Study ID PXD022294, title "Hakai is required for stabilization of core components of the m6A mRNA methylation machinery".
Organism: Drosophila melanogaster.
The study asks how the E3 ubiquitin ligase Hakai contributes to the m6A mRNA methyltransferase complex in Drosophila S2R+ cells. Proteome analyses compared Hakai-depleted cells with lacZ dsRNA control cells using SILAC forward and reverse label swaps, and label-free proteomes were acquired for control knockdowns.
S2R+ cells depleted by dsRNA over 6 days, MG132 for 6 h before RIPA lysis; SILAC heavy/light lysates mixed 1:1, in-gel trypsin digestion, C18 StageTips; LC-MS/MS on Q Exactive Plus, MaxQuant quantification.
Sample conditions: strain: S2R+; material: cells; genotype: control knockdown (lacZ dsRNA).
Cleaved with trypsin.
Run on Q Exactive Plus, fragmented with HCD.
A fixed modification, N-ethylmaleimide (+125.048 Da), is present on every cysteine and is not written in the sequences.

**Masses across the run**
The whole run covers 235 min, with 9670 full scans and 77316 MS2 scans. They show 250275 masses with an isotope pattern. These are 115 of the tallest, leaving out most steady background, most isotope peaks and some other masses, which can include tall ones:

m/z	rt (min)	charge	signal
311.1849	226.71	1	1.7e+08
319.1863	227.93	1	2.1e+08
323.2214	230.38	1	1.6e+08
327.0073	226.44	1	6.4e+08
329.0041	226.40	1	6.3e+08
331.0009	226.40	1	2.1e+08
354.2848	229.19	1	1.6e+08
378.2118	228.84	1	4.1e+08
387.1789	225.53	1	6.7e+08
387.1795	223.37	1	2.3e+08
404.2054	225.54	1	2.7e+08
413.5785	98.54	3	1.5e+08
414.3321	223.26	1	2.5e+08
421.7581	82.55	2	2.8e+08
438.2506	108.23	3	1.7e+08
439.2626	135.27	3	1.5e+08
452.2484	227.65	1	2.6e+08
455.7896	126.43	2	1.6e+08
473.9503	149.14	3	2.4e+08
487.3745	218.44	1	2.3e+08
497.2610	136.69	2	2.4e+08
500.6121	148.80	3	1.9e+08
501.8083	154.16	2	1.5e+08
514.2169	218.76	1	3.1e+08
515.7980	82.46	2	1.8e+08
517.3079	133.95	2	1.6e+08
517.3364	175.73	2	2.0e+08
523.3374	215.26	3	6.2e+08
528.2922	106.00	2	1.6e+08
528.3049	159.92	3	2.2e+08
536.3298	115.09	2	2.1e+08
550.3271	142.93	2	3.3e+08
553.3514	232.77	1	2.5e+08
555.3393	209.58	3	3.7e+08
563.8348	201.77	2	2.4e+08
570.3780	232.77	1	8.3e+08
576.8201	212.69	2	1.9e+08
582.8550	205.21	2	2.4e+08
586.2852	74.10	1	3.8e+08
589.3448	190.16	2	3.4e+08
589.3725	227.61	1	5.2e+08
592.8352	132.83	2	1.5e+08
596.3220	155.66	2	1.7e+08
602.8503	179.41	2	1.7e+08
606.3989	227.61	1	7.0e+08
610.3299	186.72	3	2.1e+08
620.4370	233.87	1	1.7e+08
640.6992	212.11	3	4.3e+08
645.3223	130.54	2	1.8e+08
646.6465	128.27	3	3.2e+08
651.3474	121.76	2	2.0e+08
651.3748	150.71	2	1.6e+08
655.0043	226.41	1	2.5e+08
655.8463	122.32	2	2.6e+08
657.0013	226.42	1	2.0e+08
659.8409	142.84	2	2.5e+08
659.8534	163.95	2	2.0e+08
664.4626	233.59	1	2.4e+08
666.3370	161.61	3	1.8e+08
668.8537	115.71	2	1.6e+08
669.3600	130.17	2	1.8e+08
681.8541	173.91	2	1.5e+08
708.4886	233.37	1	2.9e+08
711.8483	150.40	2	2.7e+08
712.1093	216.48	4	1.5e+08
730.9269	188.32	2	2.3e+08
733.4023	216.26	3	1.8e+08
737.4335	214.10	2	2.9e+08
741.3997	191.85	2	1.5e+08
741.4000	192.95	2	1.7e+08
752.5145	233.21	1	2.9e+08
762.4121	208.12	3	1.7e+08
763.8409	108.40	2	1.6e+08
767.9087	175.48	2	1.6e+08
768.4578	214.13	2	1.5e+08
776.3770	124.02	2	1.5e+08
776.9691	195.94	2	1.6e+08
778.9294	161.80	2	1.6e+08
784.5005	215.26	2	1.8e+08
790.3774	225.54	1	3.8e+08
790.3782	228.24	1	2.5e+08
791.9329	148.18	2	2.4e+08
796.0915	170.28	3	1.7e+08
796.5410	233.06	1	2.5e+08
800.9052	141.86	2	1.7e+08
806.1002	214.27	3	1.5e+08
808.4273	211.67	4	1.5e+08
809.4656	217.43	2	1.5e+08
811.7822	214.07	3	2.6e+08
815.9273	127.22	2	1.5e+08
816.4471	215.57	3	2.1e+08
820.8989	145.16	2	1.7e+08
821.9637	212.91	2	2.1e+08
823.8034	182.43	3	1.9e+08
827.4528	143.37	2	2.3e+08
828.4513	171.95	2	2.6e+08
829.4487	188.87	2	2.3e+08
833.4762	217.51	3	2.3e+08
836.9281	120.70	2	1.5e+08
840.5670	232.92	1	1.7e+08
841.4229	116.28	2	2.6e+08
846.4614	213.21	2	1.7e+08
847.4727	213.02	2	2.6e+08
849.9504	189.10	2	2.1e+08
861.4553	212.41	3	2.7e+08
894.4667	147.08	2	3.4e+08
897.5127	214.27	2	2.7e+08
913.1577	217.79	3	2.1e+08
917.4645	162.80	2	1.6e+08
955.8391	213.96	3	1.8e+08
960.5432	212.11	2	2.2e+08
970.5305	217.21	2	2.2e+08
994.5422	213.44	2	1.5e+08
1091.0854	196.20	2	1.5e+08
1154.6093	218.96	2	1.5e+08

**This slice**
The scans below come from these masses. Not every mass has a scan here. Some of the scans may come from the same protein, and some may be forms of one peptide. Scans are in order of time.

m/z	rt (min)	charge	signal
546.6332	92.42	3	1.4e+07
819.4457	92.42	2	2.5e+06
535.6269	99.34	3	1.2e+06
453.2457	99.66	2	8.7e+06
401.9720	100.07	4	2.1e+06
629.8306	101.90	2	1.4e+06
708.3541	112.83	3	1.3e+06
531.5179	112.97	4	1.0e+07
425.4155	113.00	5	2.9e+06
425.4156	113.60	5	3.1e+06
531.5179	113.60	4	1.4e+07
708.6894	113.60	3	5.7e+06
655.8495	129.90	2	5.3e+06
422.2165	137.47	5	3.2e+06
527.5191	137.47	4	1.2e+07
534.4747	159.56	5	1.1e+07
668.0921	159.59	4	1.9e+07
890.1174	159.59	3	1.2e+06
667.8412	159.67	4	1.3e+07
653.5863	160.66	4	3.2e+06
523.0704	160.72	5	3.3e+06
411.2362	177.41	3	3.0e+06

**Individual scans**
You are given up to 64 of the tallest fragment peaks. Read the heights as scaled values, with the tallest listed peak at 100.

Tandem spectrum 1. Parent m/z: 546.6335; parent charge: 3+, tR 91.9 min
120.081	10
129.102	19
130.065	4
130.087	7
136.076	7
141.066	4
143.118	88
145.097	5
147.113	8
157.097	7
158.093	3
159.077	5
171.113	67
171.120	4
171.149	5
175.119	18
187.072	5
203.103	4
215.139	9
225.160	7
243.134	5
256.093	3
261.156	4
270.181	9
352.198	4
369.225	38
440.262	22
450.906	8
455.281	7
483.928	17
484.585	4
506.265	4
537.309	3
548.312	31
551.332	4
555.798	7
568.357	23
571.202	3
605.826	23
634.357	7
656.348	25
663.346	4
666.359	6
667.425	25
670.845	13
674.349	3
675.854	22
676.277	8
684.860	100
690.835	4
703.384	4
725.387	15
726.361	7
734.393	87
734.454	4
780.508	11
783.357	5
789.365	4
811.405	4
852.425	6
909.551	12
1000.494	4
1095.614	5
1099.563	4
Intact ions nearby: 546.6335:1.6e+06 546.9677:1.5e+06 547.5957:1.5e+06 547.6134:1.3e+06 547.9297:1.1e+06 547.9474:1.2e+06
Proposed sequence: AVVGTDGEEIVKAPPR
Posterior probability: 99%
Source protein: Staphylococcal nuclease domain-containing protein 1 (Tudor-SN, Q9W0S7)
Peak assignments:
y1	175.119
y3	369.225
y4	440.262
y5	568.357
y6	667.425
y7	780.508
y8	909.551
y8²⁺	455.281
y10	1095.614
y10²⁺	548.312
y11²⁺	605.826
y12²⁺	656.348
y13²⁺	684.860
y14²⁺	734.393
b2	171.113
b3	270.181
y1-NH3	158.093
y3-NH3	352.198
y5-NH3	551.332
y13-H2O²⁺	675.854
y14-H2O²⁺	725.387
a2	143.118
internal VG-CO	129.102
internal GT-H2O	141.066
internal VG	157.097
internal GT	159.077
internal GE	187.072
internal EI-CO	215.139
internal EI	243.134
Probable second peptide in the scan: M(+15.99)LHDYIGEDTFRK/3 at m/z 547.59, with y1 147.113, y5 666.359, b5 676.277, b6 789.365, y7 852.425

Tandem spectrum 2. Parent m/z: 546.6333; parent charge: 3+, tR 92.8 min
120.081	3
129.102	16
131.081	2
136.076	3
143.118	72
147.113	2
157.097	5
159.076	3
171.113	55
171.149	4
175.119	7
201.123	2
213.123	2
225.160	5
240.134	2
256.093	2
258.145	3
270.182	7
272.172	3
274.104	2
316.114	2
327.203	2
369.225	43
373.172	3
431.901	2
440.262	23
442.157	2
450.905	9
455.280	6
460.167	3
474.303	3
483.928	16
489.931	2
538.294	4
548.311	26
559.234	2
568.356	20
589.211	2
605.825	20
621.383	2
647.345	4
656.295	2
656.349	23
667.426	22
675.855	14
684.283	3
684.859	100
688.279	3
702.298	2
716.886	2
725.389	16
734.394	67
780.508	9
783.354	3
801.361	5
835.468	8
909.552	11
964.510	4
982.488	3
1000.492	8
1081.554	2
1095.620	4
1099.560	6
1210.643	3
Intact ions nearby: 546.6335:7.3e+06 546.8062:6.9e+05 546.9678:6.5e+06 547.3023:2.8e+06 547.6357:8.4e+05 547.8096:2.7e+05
The same precursor as scan 1. Recurring here: that scan's y8, y8²⁺, y10, y10²⁺, y11²⁺, y12²⁺, y13²⁺ and y14²⁺.
Proposed sequence: AVVGTDGEEIVKAPPR
Posterior probability: 99%
Source protein: Staphylococcal nuclease domain-containing protein 1 (Tudor-SN, Q9W0S7)
Peak assignments:
y1	175.119
y2	272.172
y3	369.225
y4	440.262
y5	568.356
y6	667.426
y7	780.508
y8	909.552
y8²⁺	455.280
y10	1095.620
y10²⁺	548.311
y11	1210.643
y11²⁺	605.825
y12²⁺	656.349
y13²⁺	684.859
y14²⁺	734.394
y14³⁺	489.931
b2	171.113
b3	270.182
b4	327.203
y12-H2O²⁺	647.345
y13-H2O²⁺	675.855
y14-H2O²⁺	725.389
a2	143.118
internal VG-CO	129.102
internal GT-CO	131.081
internal VG	157.097
internal GT	159.076
internal VGT-H2O	240.134
internal GTD-H2O	256.093
internal VGT	258.145
internal GTD	274.104
internal GEE	316.114
internal VGTD	373.172

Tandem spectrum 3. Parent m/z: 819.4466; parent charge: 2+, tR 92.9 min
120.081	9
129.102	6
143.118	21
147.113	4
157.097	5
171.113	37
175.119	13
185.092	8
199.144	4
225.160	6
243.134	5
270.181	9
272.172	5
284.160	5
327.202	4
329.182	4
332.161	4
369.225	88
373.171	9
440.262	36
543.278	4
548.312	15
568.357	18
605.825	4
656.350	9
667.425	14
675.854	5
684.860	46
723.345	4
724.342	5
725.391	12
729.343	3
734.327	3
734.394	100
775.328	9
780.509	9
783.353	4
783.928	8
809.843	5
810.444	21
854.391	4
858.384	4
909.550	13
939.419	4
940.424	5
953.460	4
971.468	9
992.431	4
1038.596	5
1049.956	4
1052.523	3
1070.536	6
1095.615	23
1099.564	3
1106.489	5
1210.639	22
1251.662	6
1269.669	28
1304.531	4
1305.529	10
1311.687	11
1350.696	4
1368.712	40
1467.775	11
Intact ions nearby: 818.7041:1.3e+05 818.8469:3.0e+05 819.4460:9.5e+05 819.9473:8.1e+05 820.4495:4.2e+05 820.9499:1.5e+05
The same neutral mass as scan 1, at another charge. Recurring here: scan 1's y7, y8, y10, y10²⁺, y11²⁺, y12²⁺, y13²⁺ and y14²⁺.
Proposed sequence: AVVGTDGEEIVKAPPR
Posterior probability: 99%
Source protein: Staphylococcal nuclease domain-containing protein 1 (Tudor-SN, Q9W0S7)
Peak assignments:
y1	175.119
y2	272.172
y3	369.225
y4	440.262
y5	568.357
y6	667.425
y7	780.509
y8	909.550
y9	1038.596
y10	1095.615
y10²⁺	548.312
y11	1210.639
y11²⁺	605.825
y12	1311.687
y12²⁺	656.350
y13	1368.712
y13²⁺	684.860
y14	1467.775
y14²⁺	734.394
y15²⁺	783.928
b2	171.113
b3	270.181
b4	327.202
b6	543.278
b8	729.343
b9	858.384
b10	971.468
b11	1070.536
b13	1269.669
y13-H2O	1350.696
y13-H2O²⁺	675.854
y14-H2O²⁺	725.391
b10-H2O	953.460
b11-H2O	1052.523
b13-H2O	1251.662
a2	143.118
p-H2O²⁺	810.444
internal VG-CO	129.102
internal VG	157.097
internal VV	199.144
internal EI	243.134
internal VGTD	373.171

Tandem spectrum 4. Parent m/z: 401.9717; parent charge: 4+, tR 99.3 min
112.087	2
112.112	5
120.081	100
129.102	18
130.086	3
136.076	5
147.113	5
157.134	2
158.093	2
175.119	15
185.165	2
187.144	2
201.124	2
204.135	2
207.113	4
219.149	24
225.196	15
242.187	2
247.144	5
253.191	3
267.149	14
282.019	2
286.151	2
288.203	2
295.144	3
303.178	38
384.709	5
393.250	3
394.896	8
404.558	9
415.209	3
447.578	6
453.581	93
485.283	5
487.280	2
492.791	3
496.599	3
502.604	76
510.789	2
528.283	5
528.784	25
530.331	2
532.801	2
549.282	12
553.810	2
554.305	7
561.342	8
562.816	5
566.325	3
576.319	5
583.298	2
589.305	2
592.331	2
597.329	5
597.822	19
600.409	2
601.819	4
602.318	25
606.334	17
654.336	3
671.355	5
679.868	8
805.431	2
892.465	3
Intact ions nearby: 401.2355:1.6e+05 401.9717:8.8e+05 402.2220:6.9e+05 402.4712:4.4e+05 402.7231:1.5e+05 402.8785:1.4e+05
Proposed sequence: VFFSSIRPPRDQR
Posterior probability: 99%
Source protein: Staphylococcal nuclease domain-containing protein 1 (Tudor-SN, Q9W0S7)
Peak assignments:
y1	175.119
y2	303.178
y5	671.355
y6²⁺	384.709
y9²⁺	562.816
y10²⁺	606.334
y10³⁺	404.558
y11²⁺	679.868
y11³⁺	453.581
y12³⁺	502.604
b2	247.144
y1-NH3	158.093
y2-NH3	286.151
y5-NH3	654.336
y8-NH3²⁺	510.789
y9-H2O²⁺	553.810
y9-NH3²⁺	554.305
y10-H2O²⁺	597.329
y10-NH3²⁺	597.822
a2	219.149
internal SI	201.124
internal FF-CO	267.149
internal FF	295.144
immonium R-NH3	112.087
immonium F	120.081

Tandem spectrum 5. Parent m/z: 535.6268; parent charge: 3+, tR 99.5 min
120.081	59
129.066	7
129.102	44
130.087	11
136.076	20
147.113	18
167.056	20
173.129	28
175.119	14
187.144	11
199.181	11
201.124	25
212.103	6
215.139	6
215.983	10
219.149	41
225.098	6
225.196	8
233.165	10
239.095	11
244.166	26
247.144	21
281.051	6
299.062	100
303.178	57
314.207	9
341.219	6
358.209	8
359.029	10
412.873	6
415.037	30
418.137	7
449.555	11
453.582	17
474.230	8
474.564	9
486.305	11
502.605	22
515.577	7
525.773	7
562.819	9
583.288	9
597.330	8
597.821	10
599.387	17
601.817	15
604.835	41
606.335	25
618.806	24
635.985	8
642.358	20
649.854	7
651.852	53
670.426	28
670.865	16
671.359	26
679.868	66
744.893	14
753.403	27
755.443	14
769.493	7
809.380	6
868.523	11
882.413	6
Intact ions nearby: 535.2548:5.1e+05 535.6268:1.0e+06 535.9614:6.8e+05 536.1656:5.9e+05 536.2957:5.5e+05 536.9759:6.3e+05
Same neutral mass as scan 4, at another charge and at about the same time. Shared peaks include that scan's y1, y2, y5, y9²⁺, y10²⁺, y11²⁺, y11³⁺ and y12³⁺.
Proposed sequence: VFFSSIRPPRDQR
Posterior probability: 99%
Source protein: Staphylococcal nuclease domain-containing protein 1 (Tudor-SN, Q9W0S7)
Peak assignments:
y1	175.119
y2	303.178
y5	671.359
y9²⁺	562.819
y10²⁺	606.335
y11²⁺	679.868
y11³⁺	453.582
y12²⁺	753.403
y12³⁺	502.605
b2	247.144
b11²⁺	651.852
y10-H2O²⁺	597.330
y10-NH3²⁺	597.821
y11-H2O²⁺	670.865
y12-NH3²⁺	744.893
a2	219.149
immonium F	120.081

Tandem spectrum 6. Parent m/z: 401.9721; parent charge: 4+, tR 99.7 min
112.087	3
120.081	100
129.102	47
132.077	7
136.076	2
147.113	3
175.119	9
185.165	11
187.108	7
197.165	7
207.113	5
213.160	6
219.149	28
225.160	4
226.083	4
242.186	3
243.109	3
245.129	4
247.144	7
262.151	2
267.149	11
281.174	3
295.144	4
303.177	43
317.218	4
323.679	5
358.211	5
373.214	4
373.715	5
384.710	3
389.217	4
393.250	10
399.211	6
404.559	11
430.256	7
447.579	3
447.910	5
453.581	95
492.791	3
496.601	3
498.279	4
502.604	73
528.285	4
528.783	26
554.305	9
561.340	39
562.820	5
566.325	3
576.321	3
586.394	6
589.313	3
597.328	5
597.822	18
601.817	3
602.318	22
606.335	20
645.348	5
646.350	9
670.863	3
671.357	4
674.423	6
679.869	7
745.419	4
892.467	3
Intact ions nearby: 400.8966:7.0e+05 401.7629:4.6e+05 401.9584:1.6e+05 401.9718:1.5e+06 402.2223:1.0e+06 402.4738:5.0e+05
The same neutral mass as scan 5, at another charge and at about the same time. The peaks in common include that scan's y1, y2, y5, y9²⁺, y10²⁺, y11²⁺, y11³⁺ and y12³⁺.
Proposed sequence: VFFSSIRPPRDQR
Posterior probability: 99%
Source protein: Staphylococcal nuclease domain-containing protein 1 (Tudor-SN, Q9W0S7)
Peak assignments:
y1	175.119
y2	303.177
y5	671.357
y6²⁺	384.710
y9²⁺	562.820
y10²⁺	606.335
y10³⁺	404.559
y11²⁺	679.869
y11³⁺	453.581
y12³⁺	502.604
b2	247.144
y9-NH3²⁺	554.305
y10-H2O²⁺	597.328
y10-NH3²⁺	597.822
y11-H2O²⁺	670.863
a2	219.149
internal FF-CO	267.149
internal FF	295.144
immonium R-NH3	112.087
immonium F	120.081

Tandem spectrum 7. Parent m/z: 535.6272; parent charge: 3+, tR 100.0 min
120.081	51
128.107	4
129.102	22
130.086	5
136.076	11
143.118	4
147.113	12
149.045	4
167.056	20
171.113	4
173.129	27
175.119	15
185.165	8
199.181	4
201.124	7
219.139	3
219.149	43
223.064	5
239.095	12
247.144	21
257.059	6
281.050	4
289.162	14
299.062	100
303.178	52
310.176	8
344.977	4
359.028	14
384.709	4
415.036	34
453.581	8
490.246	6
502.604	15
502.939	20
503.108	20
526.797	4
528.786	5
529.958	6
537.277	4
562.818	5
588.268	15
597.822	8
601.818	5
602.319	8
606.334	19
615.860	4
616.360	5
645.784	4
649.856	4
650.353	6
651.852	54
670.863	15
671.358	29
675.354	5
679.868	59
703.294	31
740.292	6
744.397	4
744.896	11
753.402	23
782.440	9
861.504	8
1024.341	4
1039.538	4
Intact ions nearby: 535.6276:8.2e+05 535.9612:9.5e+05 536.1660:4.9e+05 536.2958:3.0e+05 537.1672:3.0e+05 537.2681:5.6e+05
Same neutral mass as scan 6, in a different charge state and at about the same time. The peaks in common include that scan's y2, y5, y6²⁺, y9²⁺, y10²⁺, y11²⁺, y11³⁺ and y12³⁺.
Proposed sequence: VFFSSIRPPRDQR
Posterior probability: 99%
Source protein: Staphylococcal nuclease domain-containing protein 1 (Tudor-SN, Q9W0S7)
Peak assignments:
y1	175.119
y2	303.178
y5	671.358
y6²⁺	384.709
y9²⁺	562.818
y10²⁺	606.334
y11²⁺	679.868
y11³⁺	453.581
y12²⁺	753.402
y12³⁺	502.604
b2	247.144
b11²⁺	651.852
y10-NH3²⁺	597.822
y11-H2O²⁺	670.863
y12-H2O²⁺	744.397
y12-NH3²⁺	744.896
a2	219.149
internal SI-CO	173.129
internal SI	201.124
immonium F	120.081
y12³⁺ isotope	502.939

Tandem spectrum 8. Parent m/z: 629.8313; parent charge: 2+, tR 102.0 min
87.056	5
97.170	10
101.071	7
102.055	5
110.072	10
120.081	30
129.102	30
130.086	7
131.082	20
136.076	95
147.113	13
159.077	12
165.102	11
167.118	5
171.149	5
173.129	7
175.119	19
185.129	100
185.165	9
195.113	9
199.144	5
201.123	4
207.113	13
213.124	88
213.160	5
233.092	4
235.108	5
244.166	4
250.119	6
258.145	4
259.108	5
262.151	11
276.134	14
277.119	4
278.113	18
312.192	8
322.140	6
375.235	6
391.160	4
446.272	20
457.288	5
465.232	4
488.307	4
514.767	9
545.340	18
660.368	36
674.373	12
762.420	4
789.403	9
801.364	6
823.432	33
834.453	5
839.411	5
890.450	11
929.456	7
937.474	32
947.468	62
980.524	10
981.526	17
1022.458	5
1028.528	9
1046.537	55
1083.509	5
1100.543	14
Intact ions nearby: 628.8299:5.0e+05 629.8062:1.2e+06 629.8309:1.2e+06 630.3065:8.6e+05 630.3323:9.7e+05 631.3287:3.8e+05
Proposed sequence: (+42.01)-AVVGTDGEEIVK
Posterior probability: 70%
Alternatives: something else - 30%
Source protein: Staphylococcal nuclease domain-containing protein 1 (Tudor-SN, Q9W0S7), if the peptide is right
Peak assignments:
y1	147.113
y4	488.307
y6	674.373
y7	789.403
y8	890.450
y9	947.468
y10	1046.537
b2	213.124
b3	312.192
y1-H2O	129.102
y1-NH3	130.086
y9-H2O	929.456
y9-H2O²⁺	465.232
y10-H2O	1028.528
y10-H2O²⁺	514.767
b2-H2O	195.113
a2	185.129
internal VGT	258.145
immonium E	102.055

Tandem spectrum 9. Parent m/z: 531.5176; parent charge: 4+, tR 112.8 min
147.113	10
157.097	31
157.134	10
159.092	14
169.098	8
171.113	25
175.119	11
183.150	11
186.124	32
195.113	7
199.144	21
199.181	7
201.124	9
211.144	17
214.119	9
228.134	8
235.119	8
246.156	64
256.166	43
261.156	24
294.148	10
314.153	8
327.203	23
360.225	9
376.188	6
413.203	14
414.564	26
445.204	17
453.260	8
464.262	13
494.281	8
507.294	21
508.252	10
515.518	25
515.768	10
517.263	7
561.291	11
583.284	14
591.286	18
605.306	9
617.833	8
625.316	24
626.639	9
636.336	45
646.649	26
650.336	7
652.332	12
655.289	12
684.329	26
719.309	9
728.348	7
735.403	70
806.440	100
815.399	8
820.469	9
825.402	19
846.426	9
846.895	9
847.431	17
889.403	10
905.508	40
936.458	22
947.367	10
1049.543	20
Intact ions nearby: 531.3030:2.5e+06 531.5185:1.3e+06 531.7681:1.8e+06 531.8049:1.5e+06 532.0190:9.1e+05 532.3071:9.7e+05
Proposed sequence: GKNYRPLYEIPHM(+15.99)FDAR
Posterior probability: 90%
Source protein: Staphylococcal nuclease domain-containing protein 1 (Tudor-SN, Q9W0S7)
Peak assignments:
y1	175.119
y2	246.156
y4	508.252
y5	655.289
y7	889.403
y7²⁺	445.204
y15³⁺	646.649
y16⁴⁺	517.263
b2	186.124
b9²⁺	561.291
b10²⁺	617.833
b15³⁺	626.639
y5-CH4SO	591.286
y6-CH4SO	728.348
y7-CH4SO	825.402
y7-CH4SO²⁺	413.203
b2-NH3	169.098
p-CH4SO⁴⁺	515.518
p-CH4SO⁴⁺ isotope	515.768
Probable second peptide in the scan: GVVAVEFVNK/2 at m/z 531.30, with y1 147.113, b2 157.097, b3 256.166, y2 261.156, b4 327.203, y3 360.225, y4 507.294, y5 636.336, y6 735.403, y7 806.440, y8 905.508

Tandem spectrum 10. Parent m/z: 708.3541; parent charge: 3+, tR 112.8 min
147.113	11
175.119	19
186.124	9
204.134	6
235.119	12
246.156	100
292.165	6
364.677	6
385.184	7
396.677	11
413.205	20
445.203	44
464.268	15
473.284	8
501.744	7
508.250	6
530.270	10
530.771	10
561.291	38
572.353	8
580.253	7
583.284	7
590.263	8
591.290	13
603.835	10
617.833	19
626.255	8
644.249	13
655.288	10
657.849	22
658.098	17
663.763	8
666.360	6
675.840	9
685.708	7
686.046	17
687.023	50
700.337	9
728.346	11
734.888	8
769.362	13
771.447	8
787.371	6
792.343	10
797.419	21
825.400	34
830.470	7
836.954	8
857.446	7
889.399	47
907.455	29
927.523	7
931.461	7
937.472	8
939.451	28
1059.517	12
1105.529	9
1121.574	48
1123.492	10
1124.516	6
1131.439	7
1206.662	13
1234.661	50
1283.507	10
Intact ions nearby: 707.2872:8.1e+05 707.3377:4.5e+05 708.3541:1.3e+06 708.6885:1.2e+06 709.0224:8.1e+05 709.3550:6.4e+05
The same neutral mass as scan 9, in a different charge state and at about the same time. Shared peaks include scan 9's b9²⁺, b10²⁺, y1, y2, y4, y5, y7 and y7²⁺.
Proposed sequence: GKNYRPLYEIPHM(+15.99)FDAR
Posterior probability: 99%
Source protein: Staphylococcal nuclease domain-containing protein 1 (Tudor-SN, Q9W0S7)
Peak assignments:
y1	175.119
y2	246.156
y4	508.250
y5	655.288
y6	792.343
y6²⁺	396.677
y7	889.399
y7²⁺	445.203
y8²⁺	501.744
b2	186.124
b9	1121.574
b9²⁺	561.291
b10	1234.661
b10²⁺	617.833
b11²⁺	666.360
b12²⁺	734.888
b15²⁺	939.451
y5-CH4SO	591.290
y6-CH4SO	728.346
y6-CH4SO²⁺	364.677
y7-CH4SO	825.400
y7-CH4SO²⁺	413.205
b11-NH3²⁺	657.849
a10	1206.662
p-CH4SO³⁺	687.023
internal PH	235.119
internal PHM(+15.99)FD	644.249

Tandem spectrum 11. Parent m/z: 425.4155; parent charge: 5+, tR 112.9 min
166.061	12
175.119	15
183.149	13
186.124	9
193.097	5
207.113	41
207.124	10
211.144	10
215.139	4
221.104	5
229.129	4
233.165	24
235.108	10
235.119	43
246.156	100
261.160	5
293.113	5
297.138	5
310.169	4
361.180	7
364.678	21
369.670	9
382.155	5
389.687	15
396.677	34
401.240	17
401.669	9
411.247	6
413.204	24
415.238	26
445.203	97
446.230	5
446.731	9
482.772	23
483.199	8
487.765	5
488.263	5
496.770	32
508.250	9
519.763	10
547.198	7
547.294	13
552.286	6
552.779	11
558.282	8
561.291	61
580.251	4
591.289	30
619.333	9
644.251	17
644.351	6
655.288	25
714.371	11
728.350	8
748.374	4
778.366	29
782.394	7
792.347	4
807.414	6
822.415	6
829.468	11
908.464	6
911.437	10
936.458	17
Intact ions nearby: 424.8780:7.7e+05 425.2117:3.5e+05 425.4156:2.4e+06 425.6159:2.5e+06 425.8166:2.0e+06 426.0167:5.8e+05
Same neutral mass as scan 9, in a different charge state and at about the same time. The peaks in common include scan 9's b2, b9²⁺, y1, y2, y4, y5 and y7²⁺.
Proposed sequence: GKNYRPLYEIPHM(+15.99)FDAR
Posterior probability: 99%
Source protein: Staphylococcal nuclease domain-containing protein 1 (Tudor-SN, Q9W0S7)
Peak assignments:
y1	175.119
y2	246.156
y3	361.180
y4	508.250
y5	655.288
y6	792.347
y6²⁺	396.677
y7²⁺	445.203
y7³⁺	297.138
b2	186.124
b5	619.333
b5²⁺	310.169
b5³⁺	207.113
b7	829.468
b7²⁺	415.238
b8²⁺	496.770
b9²⁺	561.291
y2-NH3	229.129
y5-CH4SO	591.289
y6-CH4SO	728.350
y6-CH4SO²⁺	364.678
y7-CH4SO²⁺	413.204
b8-H2O²⁺	487.765
b9-H2O²⁺	552.286
b9-NH3²⁺	552.779
internal PL-CO	183.149
internal PH-CO	207.124
internal PL	211.144
internal PH	235.119
internal YE	293.113
internal PHM(+15.99)	382.155
internal HM(+15.99)FD	547.198
internal PHM(+15.99)FD	644.251
b8-H2O²⁺ isotope	488.263

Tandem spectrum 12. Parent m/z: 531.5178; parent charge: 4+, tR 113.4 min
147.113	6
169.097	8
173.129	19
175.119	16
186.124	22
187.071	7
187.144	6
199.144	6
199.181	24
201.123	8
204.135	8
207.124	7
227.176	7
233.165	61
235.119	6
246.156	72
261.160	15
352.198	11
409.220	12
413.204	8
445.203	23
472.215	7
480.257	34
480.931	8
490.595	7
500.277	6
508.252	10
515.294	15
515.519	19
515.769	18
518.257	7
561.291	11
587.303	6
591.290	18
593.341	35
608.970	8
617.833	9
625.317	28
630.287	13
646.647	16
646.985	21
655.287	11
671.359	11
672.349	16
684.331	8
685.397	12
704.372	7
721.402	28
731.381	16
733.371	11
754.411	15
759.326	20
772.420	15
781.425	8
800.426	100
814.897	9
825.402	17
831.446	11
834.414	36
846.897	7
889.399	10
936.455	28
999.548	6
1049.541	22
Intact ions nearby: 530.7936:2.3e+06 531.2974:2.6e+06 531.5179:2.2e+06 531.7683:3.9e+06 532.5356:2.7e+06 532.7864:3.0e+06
Same precursor as scan 9. The peaks in common include scan 9's b10²⁺, y1, y2, y4, y5, y7, y7²⁺ and y15³⁺.
Proposed sequence: GKNYRPLYEIPHM(+15.99)FDAR
Posterior probability: 90%
Source protein: Staphylococcal nuclease domain-containing protein 1 (Tudor-SN, Q9W0S7)
Peak assignments:
y1	175.119
y2	246.156
y4	508.252
y5	655.287
y7	889.399
y7²⁺	445.203
y15³⁺	646.647
b2	186.124
b9²⁺	561.291
b10²⁺	617.833
y5-CH4SO	591.290
y7-CH4SO	825.402
y7-CH4SO²⁺	413.204
b2-NH3	169.097
p-CH4SO⁴⁺	515.519
p-CH4SO⁴⁺ isotope	515.769
y15³⁺ isotope	646.985
Probable second peptide in the scan: LSNKDITVQIAYAR/3 at m/z 531.30, with b2 201.123, y3 409.220, y4 480.257, y5 593.341, y6 721.402, b7 772.420, b9 999.548

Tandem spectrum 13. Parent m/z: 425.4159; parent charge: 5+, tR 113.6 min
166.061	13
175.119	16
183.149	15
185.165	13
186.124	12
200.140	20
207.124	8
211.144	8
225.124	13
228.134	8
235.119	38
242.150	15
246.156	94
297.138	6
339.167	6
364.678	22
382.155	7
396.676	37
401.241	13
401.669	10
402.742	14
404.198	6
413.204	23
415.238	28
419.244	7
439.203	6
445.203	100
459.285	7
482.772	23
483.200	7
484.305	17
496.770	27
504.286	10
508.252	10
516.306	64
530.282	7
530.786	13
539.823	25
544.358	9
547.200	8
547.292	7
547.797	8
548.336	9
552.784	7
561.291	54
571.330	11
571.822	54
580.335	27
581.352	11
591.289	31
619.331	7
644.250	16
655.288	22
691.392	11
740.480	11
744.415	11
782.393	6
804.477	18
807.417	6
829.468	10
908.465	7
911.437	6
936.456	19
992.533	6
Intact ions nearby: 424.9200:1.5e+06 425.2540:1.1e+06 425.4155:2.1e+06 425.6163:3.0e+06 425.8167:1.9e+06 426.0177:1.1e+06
Same neutral mass as scan 12, at another charge and at about the same time. The peaks in common include scan 12's b2, b9²⁺, y1, y2, y4, y5 and y7²⁺.
Proposed sequence: GKNYRPLYEIPHM(+15.99)FDAR
Posterior probability: 99%
Source protein: Staphylococcal nuclease domain-containing protein 1 (Tudor-SN, Q9W0S7)
Peak assignments:
y1	175.119
y2	246.156
y4	508.252
y5	655.288
y6²⁺	396.676
y7²⁺	445.203
y7³⁺	297.138
b2	186.124
b5	619.331
b7	829.468
b7²⁺	415.238
b8	992.533
b8²⁺	496.770
b9²⁺	561.291
y5-CH4SO	591.289
y6-CH4SO²⁺	364.678
y7-CH4SO²⁺	413.204
internal PHM(+15.99)	382.155
internal HM(+15.99)FD	547.200
internal PHM(+15.99)FD	644.250

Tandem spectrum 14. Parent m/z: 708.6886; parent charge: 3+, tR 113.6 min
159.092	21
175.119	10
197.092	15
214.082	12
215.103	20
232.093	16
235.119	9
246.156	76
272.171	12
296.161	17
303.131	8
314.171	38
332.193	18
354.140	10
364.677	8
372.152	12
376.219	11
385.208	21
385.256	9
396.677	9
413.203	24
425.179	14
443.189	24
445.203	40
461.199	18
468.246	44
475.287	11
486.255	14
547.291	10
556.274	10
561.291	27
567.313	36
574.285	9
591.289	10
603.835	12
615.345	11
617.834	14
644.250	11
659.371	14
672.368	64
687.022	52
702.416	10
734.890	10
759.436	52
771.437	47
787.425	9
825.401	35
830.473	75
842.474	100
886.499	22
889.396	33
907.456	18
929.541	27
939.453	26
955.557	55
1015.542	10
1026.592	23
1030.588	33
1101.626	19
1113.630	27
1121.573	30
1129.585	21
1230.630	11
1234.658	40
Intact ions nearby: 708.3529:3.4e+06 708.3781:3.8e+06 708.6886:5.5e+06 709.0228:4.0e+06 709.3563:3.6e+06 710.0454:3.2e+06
Proposed sequence: GKNYRPLYEIPHM(+15.99)FDAR selected as M+1
Posterior probability: 80%
Alternatives: something else - 20%
Source protein: Staphylococcal nuclease domain-containing protein 1 (Tudor-SN, Q9W0S7), if the peptide is right
Peak assignments:
y1	175.119
y2	246.156
y6²⁺	396.677
y7	889.396
y7²⁺	445.203
b9	1121.573
b9²⁺	561.291
b10	1234.658
b10²⁺	617.834
b12²⁺	734.890
b15²⁺	939.453
y5-CH4SO	591.289
y6-CH4SO²⁺	364.677
y7-CH4SO	825.401
y7-CH4SO²⁺	413.203
a3	272.171
p-CH4SO³⁺	687.022
internal PHM(+15.99)FD	644.250

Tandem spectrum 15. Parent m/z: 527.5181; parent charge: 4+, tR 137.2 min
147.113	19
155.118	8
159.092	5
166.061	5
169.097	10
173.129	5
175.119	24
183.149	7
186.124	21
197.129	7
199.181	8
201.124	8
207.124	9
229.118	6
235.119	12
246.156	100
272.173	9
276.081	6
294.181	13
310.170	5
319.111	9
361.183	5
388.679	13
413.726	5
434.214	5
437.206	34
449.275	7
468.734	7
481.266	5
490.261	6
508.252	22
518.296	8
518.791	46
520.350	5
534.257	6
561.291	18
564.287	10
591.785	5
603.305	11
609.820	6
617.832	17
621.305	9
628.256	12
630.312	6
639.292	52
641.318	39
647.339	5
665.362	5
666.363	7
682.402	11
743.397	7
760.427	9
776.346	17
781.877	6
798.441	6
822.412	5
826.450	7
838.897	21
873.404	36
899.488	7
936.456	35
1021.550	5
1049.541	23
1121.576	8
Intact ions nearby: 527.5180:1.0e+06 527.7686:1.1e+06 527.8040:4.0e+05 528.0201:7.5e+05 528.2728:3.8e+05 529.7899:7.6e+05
Relative to scan 10, the neutral mass is about 16.00 Da lighter. Recurring here: that scan's b2, b9, b9²⁺, b10²⁺, b11²⁺, y1, y2 and y4. Moved by the same mass, divided by the ion's charge: scan 10's y5 to 639.292, y6 to 776.346, y6²⁺ to 388.679, y7 to 873.404, y7²⁺ to 437.206.
Proposed sequence: GKNYRPLYEIPHMFDAR
Posterior probability: 99%
Source protein: Staphylococcal nuclease domain-containing protein 1 (Tudor-SN, Q9W0S7)
Peak assignments:
y1	175.119
y2	246.156
y3	361.183
y4	508.252
y5	639.292
y6	776.346
y6²⁺	388.679
y7	873.404
y7²⁺	437.206
y14³⁺	603.305
y15³⁺	641.318
b2	186.124
b5²⁺	310.170
b9	1121.576
b9²⁺	561.291
b10²⁺	617.832
b11²⁺	666.363
b12³⁺	490.261
b15³⁺	621.305
b2-NH3	169.097
a3	272.173
internal PH-CO	207.124
internal PH	235.119
internal NYR	434.214
internal PHMFD	628.256

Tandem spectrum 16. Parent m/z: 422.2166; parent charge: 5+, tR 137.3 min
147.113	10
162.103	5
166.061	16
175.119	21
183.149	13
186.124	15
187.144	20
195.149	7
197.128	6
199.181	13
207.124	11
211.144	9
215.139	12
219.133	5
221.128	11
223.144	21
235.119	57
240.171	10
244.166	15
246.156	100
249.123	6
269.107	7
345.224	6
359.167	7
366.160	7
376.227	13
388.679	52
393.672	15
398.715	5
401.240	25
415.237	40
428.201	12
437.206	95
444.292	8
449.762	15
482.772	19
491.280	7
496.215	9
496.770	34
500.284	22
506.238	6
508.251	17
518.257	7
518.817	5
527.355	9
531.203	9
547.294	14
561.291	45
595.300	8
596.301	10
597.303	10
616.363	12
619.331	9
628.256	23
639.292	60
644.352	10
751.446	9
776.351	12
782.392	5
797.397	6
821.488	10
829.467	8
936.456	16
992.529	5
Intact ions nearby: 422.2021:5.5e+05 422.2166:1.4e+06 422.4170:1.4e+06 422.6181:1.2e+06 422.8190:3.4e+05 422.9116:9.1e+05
Same neutral mass as scan 15, at another charge and at about the same time. Shared peaks include that scan's b9²⁺, y1, y2, y4, y5, y6, y6²⁺ and y7²⁺.
Proposed sequence: GKNYRPLYEIPHMFDAR
Posterior probability: 99%
Source protein: Staphylococcal nuclease domain-containing protein 1 (Tudor-SN, Q9W0S7)
Peak assignments:
y1	175.119
y2	246.156
y4	508.251
y5	639.292
y6	776.351
y6²⁺	388.679
y7²⁺	437.206
b2	186.124
b5	619.331
b7	829.467
b7²⁺	415.237
b8	992.529
b8²⁺	496.770
b9²⁺	561.291
y7-H2O²⁺	428.201
internal PL-CO	183.149
internal PH-CO	207.124
internal PL	211.144
internal PH	235.119
internal HM	269.107
internal PHM	366.160
internal HMFD	531.203
internal PHMFD	628.256

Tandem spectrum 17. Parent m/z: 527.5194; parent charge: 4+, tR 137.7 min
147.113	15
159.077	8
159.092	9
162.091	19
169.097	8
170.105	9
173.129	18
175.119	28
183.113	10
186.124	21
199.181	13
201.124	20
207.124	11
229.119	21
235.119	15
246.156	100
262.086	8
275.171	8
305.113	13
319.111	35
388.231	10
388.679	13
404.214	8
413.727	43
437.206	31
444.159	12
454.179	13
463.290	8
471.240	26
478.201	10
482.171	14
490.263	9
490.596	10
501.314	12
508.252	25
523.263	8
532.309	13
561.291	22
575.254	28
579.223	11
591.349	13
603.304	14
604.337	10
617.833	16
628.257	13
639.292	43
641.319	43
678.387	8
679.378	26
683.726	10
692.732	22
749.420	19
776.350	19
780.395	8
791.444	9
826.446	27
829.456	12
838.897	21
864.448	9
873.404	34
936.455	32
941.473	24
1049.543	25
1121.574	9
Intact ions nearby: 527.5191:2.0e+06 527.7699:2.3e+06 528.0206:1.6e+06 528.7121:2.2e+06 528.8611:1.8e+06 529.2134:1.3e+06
The same neutral mass as scan 16, in a different charge state and at about the same time. The peaks in common include that scan's b9²⁺, y1, y2, y4, y5, y6, y6²⁺ and y7²⁺.
Proposed sequence: GKNYRPLYEIPHMFDAR
Posterior probability: 99%
Source protein: Staphylococcal nuclease domain-containing protein 1 (Tudor-SN, Q9W0S7)
Peak assignments:
y1	175.119
y2	246.156
y4	508.252
y5	639.292
y6	776.350
y6²⁺	388.679
y7	873.404
y7²⁺	437.206
y14³⁺	603.304
y15³⁺	641.319
b2	186.124
b9	1121.574
b9²⁺	561.291
b10²⁺	617.833
b12³⁺	490.263
b2-NH3	169.097
p-NH3⁴⁺	523.263
internal PHMFD	628.257
b12³⁺ isotope	490.596

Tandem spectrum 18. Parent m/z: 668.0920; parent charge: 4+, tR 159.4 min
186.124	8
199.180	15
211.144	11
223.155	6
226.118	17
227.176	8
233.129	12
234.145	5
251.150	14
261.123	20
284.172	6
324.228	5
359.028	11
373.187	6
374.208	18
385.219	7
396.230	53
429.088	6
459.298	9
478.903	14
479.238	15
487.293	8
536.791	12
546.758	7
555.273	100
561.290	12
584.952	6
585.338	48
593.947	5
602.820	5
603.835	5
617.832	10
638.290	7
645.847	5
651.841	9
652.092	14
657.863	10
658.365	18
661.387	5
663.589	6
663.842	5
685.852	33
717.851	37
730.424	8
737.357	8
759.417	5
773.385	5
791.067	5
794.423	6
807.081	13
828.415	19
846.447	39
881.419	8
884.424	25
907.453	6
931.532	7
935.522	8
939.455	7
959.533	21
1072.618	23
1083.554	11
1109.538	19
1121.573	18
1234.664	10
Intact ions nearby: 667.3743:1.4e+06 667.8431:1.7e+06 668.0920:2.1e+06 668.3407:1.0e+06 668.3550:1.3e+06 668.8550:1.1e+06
Proposed sequence: GKNYRPLYEIPHM(+15.99)FDAREFLR selected as M+1
Posterior probability: 60%
Alternatives: something else - 40%
Source protein: Staphylococcal nuclease domain-containing protein 1 (Tudor-SN, Q9W0S7), if the peptide is right
Peak assignments:
y6²⁺	396.230
y11²⁺	717.851
y11³⁺	478.903
y19³⁺	828.415
b2	186.124
b9	1121.573
b9²⁺	561.290
b10	1234.664
b10²⁺	617.832
b15²⁺	939.455
y11-CH4SO²⁺	685.852
p-CH4SO⁴⁺	651.841
p-NH3⁴⁺	663.589
internal PLY	374.208
y11³⁺ isotope	479.238
p-CH4SO⁴⁺ isotope	652.092
p-NH3⁴⁺ isotope	663.842

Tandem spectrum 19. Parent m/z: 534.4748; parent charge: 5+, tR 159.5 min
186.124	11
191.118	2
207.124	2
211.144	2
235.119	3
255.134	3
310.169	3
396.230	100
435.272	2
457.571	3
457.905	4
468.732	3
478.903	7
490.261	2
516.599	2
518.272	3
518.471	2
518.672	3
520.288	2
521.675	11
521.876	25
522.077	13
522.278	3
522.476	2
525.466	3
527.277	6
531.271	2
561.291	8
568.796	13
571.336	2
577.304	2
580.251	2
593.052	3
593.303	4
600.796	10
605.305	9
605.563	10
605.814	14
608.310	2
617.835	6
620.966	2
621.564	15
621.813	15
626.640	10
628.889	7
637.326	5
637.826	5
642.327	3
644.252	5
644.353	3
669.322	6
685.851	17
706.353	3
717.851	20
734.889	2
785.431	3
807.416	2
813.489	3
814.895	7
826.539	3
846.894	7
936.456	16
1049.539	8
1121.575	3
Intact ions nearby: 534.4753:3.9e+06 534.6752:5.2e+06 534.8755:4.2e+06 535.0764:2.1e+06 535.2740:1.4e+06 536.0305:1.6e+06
Against scan 13, the neutral mass is about 545.29 Da heavier. Recurring here: that scan's b2 and b9²⁺. Moved by the same mass, divided by the ion's charge: that scan's y6²⁺ to 669.322 (y10²⁺ here), y7²⁺ to 717.851 (y11²⁺ here), y7³⁺ to 478.903 (y11³⁺ here).
Proposed sequence: GKNYRPLYEIPHM(+15.99)FDAREFLR
Posterior probability: 90%
Source protein: Staphylococcal nuclease domain-containing protein 1 (Tudor-SN, Q9W0S7)
Peak assignments:
y3	435.272
y6²⁺	396.230
y8²⁺	527.277
y9²⁺	600.796
y10²⁺	669.322
y11²⁺	717.851
y11³⁺	478.903
y12³⁺	516.599
b2	186.124
b5²⁺	310.169
b9	1121.575
b9²⁺	561.291
b10²⁺	617.835
b12²⁺	734.889
b12³⁺	490.261
b15³⁺	626.640
y8-H2O²⁺	518.272
y9-CH4SO²⁺	568.796
y10-CH4SO²⁺	637.326
y11-CH4SO²⁺	685.851
p-CH4SO⁵⁺	521.675
internal PH-CO	207.124
internal PL	211.144
internal PH	235.119
internal NYRP	531.271
internal PHM(+15.99)FD	644.252
p-CH4SO⁵⁺ isotope	521.876
p-CH4SO⁵⁺ 2nd isotope	522.077
p-CH4SO⁵⁺ 3rd isotope	522.278
y10-CH4SO²⁺ isotope	637.826

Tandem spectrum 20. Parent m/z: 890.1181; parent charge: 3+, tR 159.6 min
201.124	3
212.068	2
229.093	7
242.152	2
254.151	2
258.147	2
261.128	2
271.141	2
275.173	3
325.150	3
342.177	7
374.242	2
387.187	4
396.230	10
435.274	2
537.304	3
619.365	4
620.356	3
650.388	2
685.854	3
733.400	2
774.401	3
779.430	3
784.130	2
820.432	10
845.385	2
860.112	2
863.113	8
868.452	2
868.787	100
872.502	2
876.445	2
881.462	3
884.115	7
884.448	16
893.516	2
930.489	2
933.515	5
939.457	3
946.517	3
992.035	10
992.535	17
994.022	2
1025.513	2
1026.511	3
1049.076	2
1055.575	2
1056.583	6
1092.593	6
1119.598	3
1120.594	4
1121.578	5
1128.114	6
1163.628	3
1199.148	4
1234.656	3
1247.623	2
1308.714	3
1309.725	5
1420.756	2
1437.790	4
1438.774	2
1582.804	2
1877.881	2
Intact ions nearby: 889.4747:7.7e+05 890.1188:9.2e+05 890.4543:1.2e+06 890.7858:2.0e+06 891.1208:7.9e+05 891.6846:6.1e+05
The same neutral mass as scan 19, at another charge and at about the same time. Shared peaks include scan 19's b9, y3 and y6²⁺.
Proposed sequence: GKNYRPLYEIPHM(+15.99)FDAREFLR
Posterior probability: 90%
Source protein: Staphylococcal nuclease domain-containing protein 1 (Tudor-SN, Q9W0S7)
Peak assignments:
y3	435.274
y6²⁺	396.230
y12²⁺	774.401
y16²⁺	1025.513
b8	992.535
b9	1121.578
b10	1234.656
b15	1877.881
b15²⁺	939.457
b20²⁺	1247.623
p-CH4SO³⁺	868.787
p-H2O³⁺	884.115
p-NH3³⁺	884.448

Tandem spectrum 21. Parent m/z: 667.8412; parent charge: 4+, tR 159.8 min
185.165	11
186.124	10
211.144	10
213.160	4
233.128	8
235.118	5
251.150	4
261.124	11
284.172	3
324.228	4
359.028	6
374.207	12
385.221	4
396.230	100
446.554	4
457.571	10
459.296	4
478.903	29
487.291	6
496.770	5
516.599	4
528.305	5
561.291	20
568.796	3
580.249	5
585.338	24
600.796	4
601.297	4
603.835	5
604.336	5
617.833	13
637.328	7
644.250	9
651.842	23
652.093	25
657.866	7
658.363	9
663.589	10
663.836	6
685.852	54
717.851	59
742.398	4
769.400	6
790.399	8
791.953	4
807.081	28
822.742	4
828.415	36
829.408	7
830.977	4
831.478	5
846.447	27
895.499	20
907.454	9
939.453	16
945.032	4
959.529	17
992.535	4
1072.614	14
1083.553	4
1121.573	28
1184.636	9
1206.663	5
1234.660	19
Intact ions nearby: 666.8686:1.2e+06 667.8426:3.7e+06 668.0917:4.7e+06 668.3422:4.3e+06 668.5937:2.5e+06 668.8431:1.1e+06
Same neutral mass as scan 19, in a different charge state and at about the same time. The peaks in common include scan 19's b9, b9²⁺, b10²⁺, y6²⁺, y9²⁺, y11²⁺, y11³⁺ and y12³⁺.
Proposed sequence: GKNYRPLYEIPHM(+15.99)FDAREFLR
Posterior probability: 90%
Source protein: Staphylococcal nuclease domain-containing protein 1 (Tudor-SN, Q9W0S7)
Peak assignments:
y6²⁺	396.230
y9²⁺	600.796
y10³⁺	446.554
y11²⁺	717.851
y11³⁺	478.903
y12³⁺	516.599
y18³⁺	790.399
y19³⁺	828.415
b2	186.124
b8	992.535
b8²⁺	496.770
b9	1121.573
b9²⁺	561.291
b10	1234.660
b10²⁺	617.833
b15²⁺	939.453
y9-CH4SO²⁺	568.796
y11-CH4SO²⁺	685.852
a10	1206.663
p-CH4SO⁴⁺	651.842
p-NH3⁴⁺	663.589
internal PL	211.144
internal PH	235.118
internal PLY	374.207
internal PHM(+15.99)FD	644.250
y9²⁺ isotope	601.297
p-CH4SO⁴⁺ isotope	652.093
p-NH3⁴⁺ isotope	663.836

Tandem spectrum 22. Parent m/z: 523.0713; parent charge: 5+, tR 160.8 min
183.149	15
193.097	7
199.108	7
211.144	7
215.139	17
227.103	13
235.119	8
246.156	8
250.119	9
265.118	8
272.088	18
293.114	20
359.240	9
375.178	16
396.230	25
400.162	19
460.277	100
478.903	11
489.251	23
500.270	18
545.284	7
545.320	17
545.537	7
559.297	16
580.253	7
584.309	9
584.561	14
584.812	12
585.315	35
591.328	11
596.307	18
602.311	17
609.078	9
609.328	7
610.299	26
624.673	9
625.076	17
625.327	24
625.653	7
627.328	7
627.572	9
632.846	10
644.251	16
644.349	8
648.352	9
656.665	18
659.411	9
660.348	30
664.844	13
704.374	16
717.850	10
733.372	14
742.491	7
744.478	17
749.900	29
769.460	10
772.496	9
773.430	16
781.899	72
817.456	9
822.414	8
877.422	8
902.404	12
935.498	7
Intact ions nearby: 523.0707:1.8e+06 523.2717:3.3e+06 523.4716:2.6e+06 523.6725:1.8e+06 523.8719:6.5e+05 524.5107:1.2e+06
Proposed sequence: NYRPLYEIPHM(+15.99)FDAREFLRK
Posterior probability: 90%
Source protein: Staphylococcal nuclease domain-containing protein 1 (Tudor-SN, Q9W0S7)
Peak assignments:
y7²⁺	460.277
y9²⁺	591.328
y10²⁺	664.844
y11²⁺	733.372
y11³⁺	489.251
y12²⁺	781.899
y13³⁺	559.297
y14³⁺	602.311
y15³⁺	656.665
b5	644.349
b19³⁺	822.414
y10-CH4SO²⁺	632.846
y12-CH4SO²⁺	749.900
b5-NH3	627.328
a2	250.119
internal PHM(+15.99)FD	644.251

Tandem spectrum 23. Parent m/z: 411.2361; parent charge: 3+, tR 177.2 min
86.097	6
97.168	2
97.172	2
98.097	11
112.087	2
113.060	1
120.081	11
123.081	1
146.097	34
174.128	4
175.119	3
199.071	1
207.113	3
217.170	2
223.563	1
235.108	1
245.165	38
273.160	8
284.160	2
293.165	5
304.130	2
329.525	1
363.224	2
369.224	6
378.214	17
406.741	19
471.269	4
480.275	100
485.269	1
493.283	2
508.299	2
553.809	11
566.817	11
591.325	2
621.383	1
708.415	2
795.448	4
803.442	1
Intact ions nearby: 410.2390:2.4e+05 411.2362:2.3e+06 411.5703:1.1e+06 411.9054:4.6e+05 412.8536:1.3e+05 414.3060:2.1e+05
Proposed sequence: (+26.02)-VFFSSIRPPR
Posterior probability: 85%
Alternatives: something else - 15%
Source protein: Staphylococcal nuclease domain-containing protein 1 (Tudor-SN, Q9W0S7)
Peak assignments:
y1	175.119
y3	369.224
y6²⁺	363.224
y7²⁺	406.741
y8²⁺	480.275
y9²⁺	553.809
b2	273.160
y4-NH3	508.299
y5-NH3	621.383
y6-NH3	708.415
y7-NH3	795.448
y8-H2O²⁺	471.269
a1	98.097
a2	245.165
internal FS-CO	207.113
internal FS	235.108
immonium L/I	86.097
immonium R-NH3	112.087
immonium F	120.081

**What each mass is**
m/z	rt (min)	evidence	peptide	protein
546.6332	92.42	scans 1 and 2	AVVGTDGEEIVKAPPR	Tudor-SN
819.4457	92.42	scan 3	AVVGTDGEEIVKAPPR	Tudor-SN
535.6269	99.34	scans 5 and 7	VFFSSIRPPRDQR	Tudor-SN
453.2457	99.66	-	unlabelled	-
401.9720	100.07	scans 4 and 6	VFFSSIRPPRDQR	Tudor-SN
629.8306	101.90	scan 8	(+42.01)-AVVGTDGEEIVK (uncertain)	Tudor-SN, if the peptide is right
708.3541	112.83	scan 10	GKNYRPLYEIPHM(+15.99)FDAR	Tudor-SN
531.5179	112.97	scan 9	GKNYRPLYEIPHM(+15.99)FDAR	Tudor-SN
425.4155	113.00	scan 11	GKNYRPLYEIPHM(+15.99)FDAR	Tudor-SN
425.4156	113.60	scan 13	GKNYRPLYEIPHM(+15.99)FDAR	Tudor-SN
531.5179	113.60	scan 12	GKNYRPLYEIPHM(+15.99)FDAR	Tudor-SN
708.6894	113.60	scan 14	GKNYRPLYEIPHM(+15.99)FDAR selected as M+1 (uncertain)	Tudor-SN, if the peptide is right
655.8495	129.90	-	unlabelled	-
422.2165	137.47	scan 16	GKNYRPLYEIPHMFDAR	Tudor-SN
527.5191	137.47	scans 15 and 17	GKNYRPLYEIPHMFDAR	Tudor-SN
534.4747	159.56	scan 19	GKNYRPLYEIPHM(+15.99)FDAREFLR	Tudor-SN
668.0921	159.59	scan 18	GKNYRPLYEIPHM(+15.99)FDAREFLR selected as M+1 (uncertain)	Tudor-SN, if the peptide is right
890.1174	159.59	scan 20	GKNYRPLYEIPHM(+15.99)FDAREFLR	Tudor-SN
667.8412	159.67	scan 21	GKNYRPLYEIPHM(+15.99)FDAREFLR	Tudor-SN
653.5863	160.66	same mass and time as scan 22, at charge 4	NYRPLYEIPHM(+15.99)FDAREFLRK	Tudor-SN
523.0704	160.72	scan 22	NYRPLYEIPHM(+15.99)FDAREFLRK	Tudor-SN
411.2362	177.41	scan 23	(+26.02)-VFFSSIRPPR	Tudor-SN

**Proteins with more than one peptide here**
- Scans 1, 2, 3, 4, 5, 6, 7, 9, 10, 11, 12, 13, 15, 16, 17, 19, 20, 21, 22 and 23: 6 peptides of Staphylococcal nuclease domain-containing protein 1 (Tudor-SN, Q9W0S7). These scans cover residues 373-423 of its 926 residues. Scans 8, 14 and 18 may belong here too.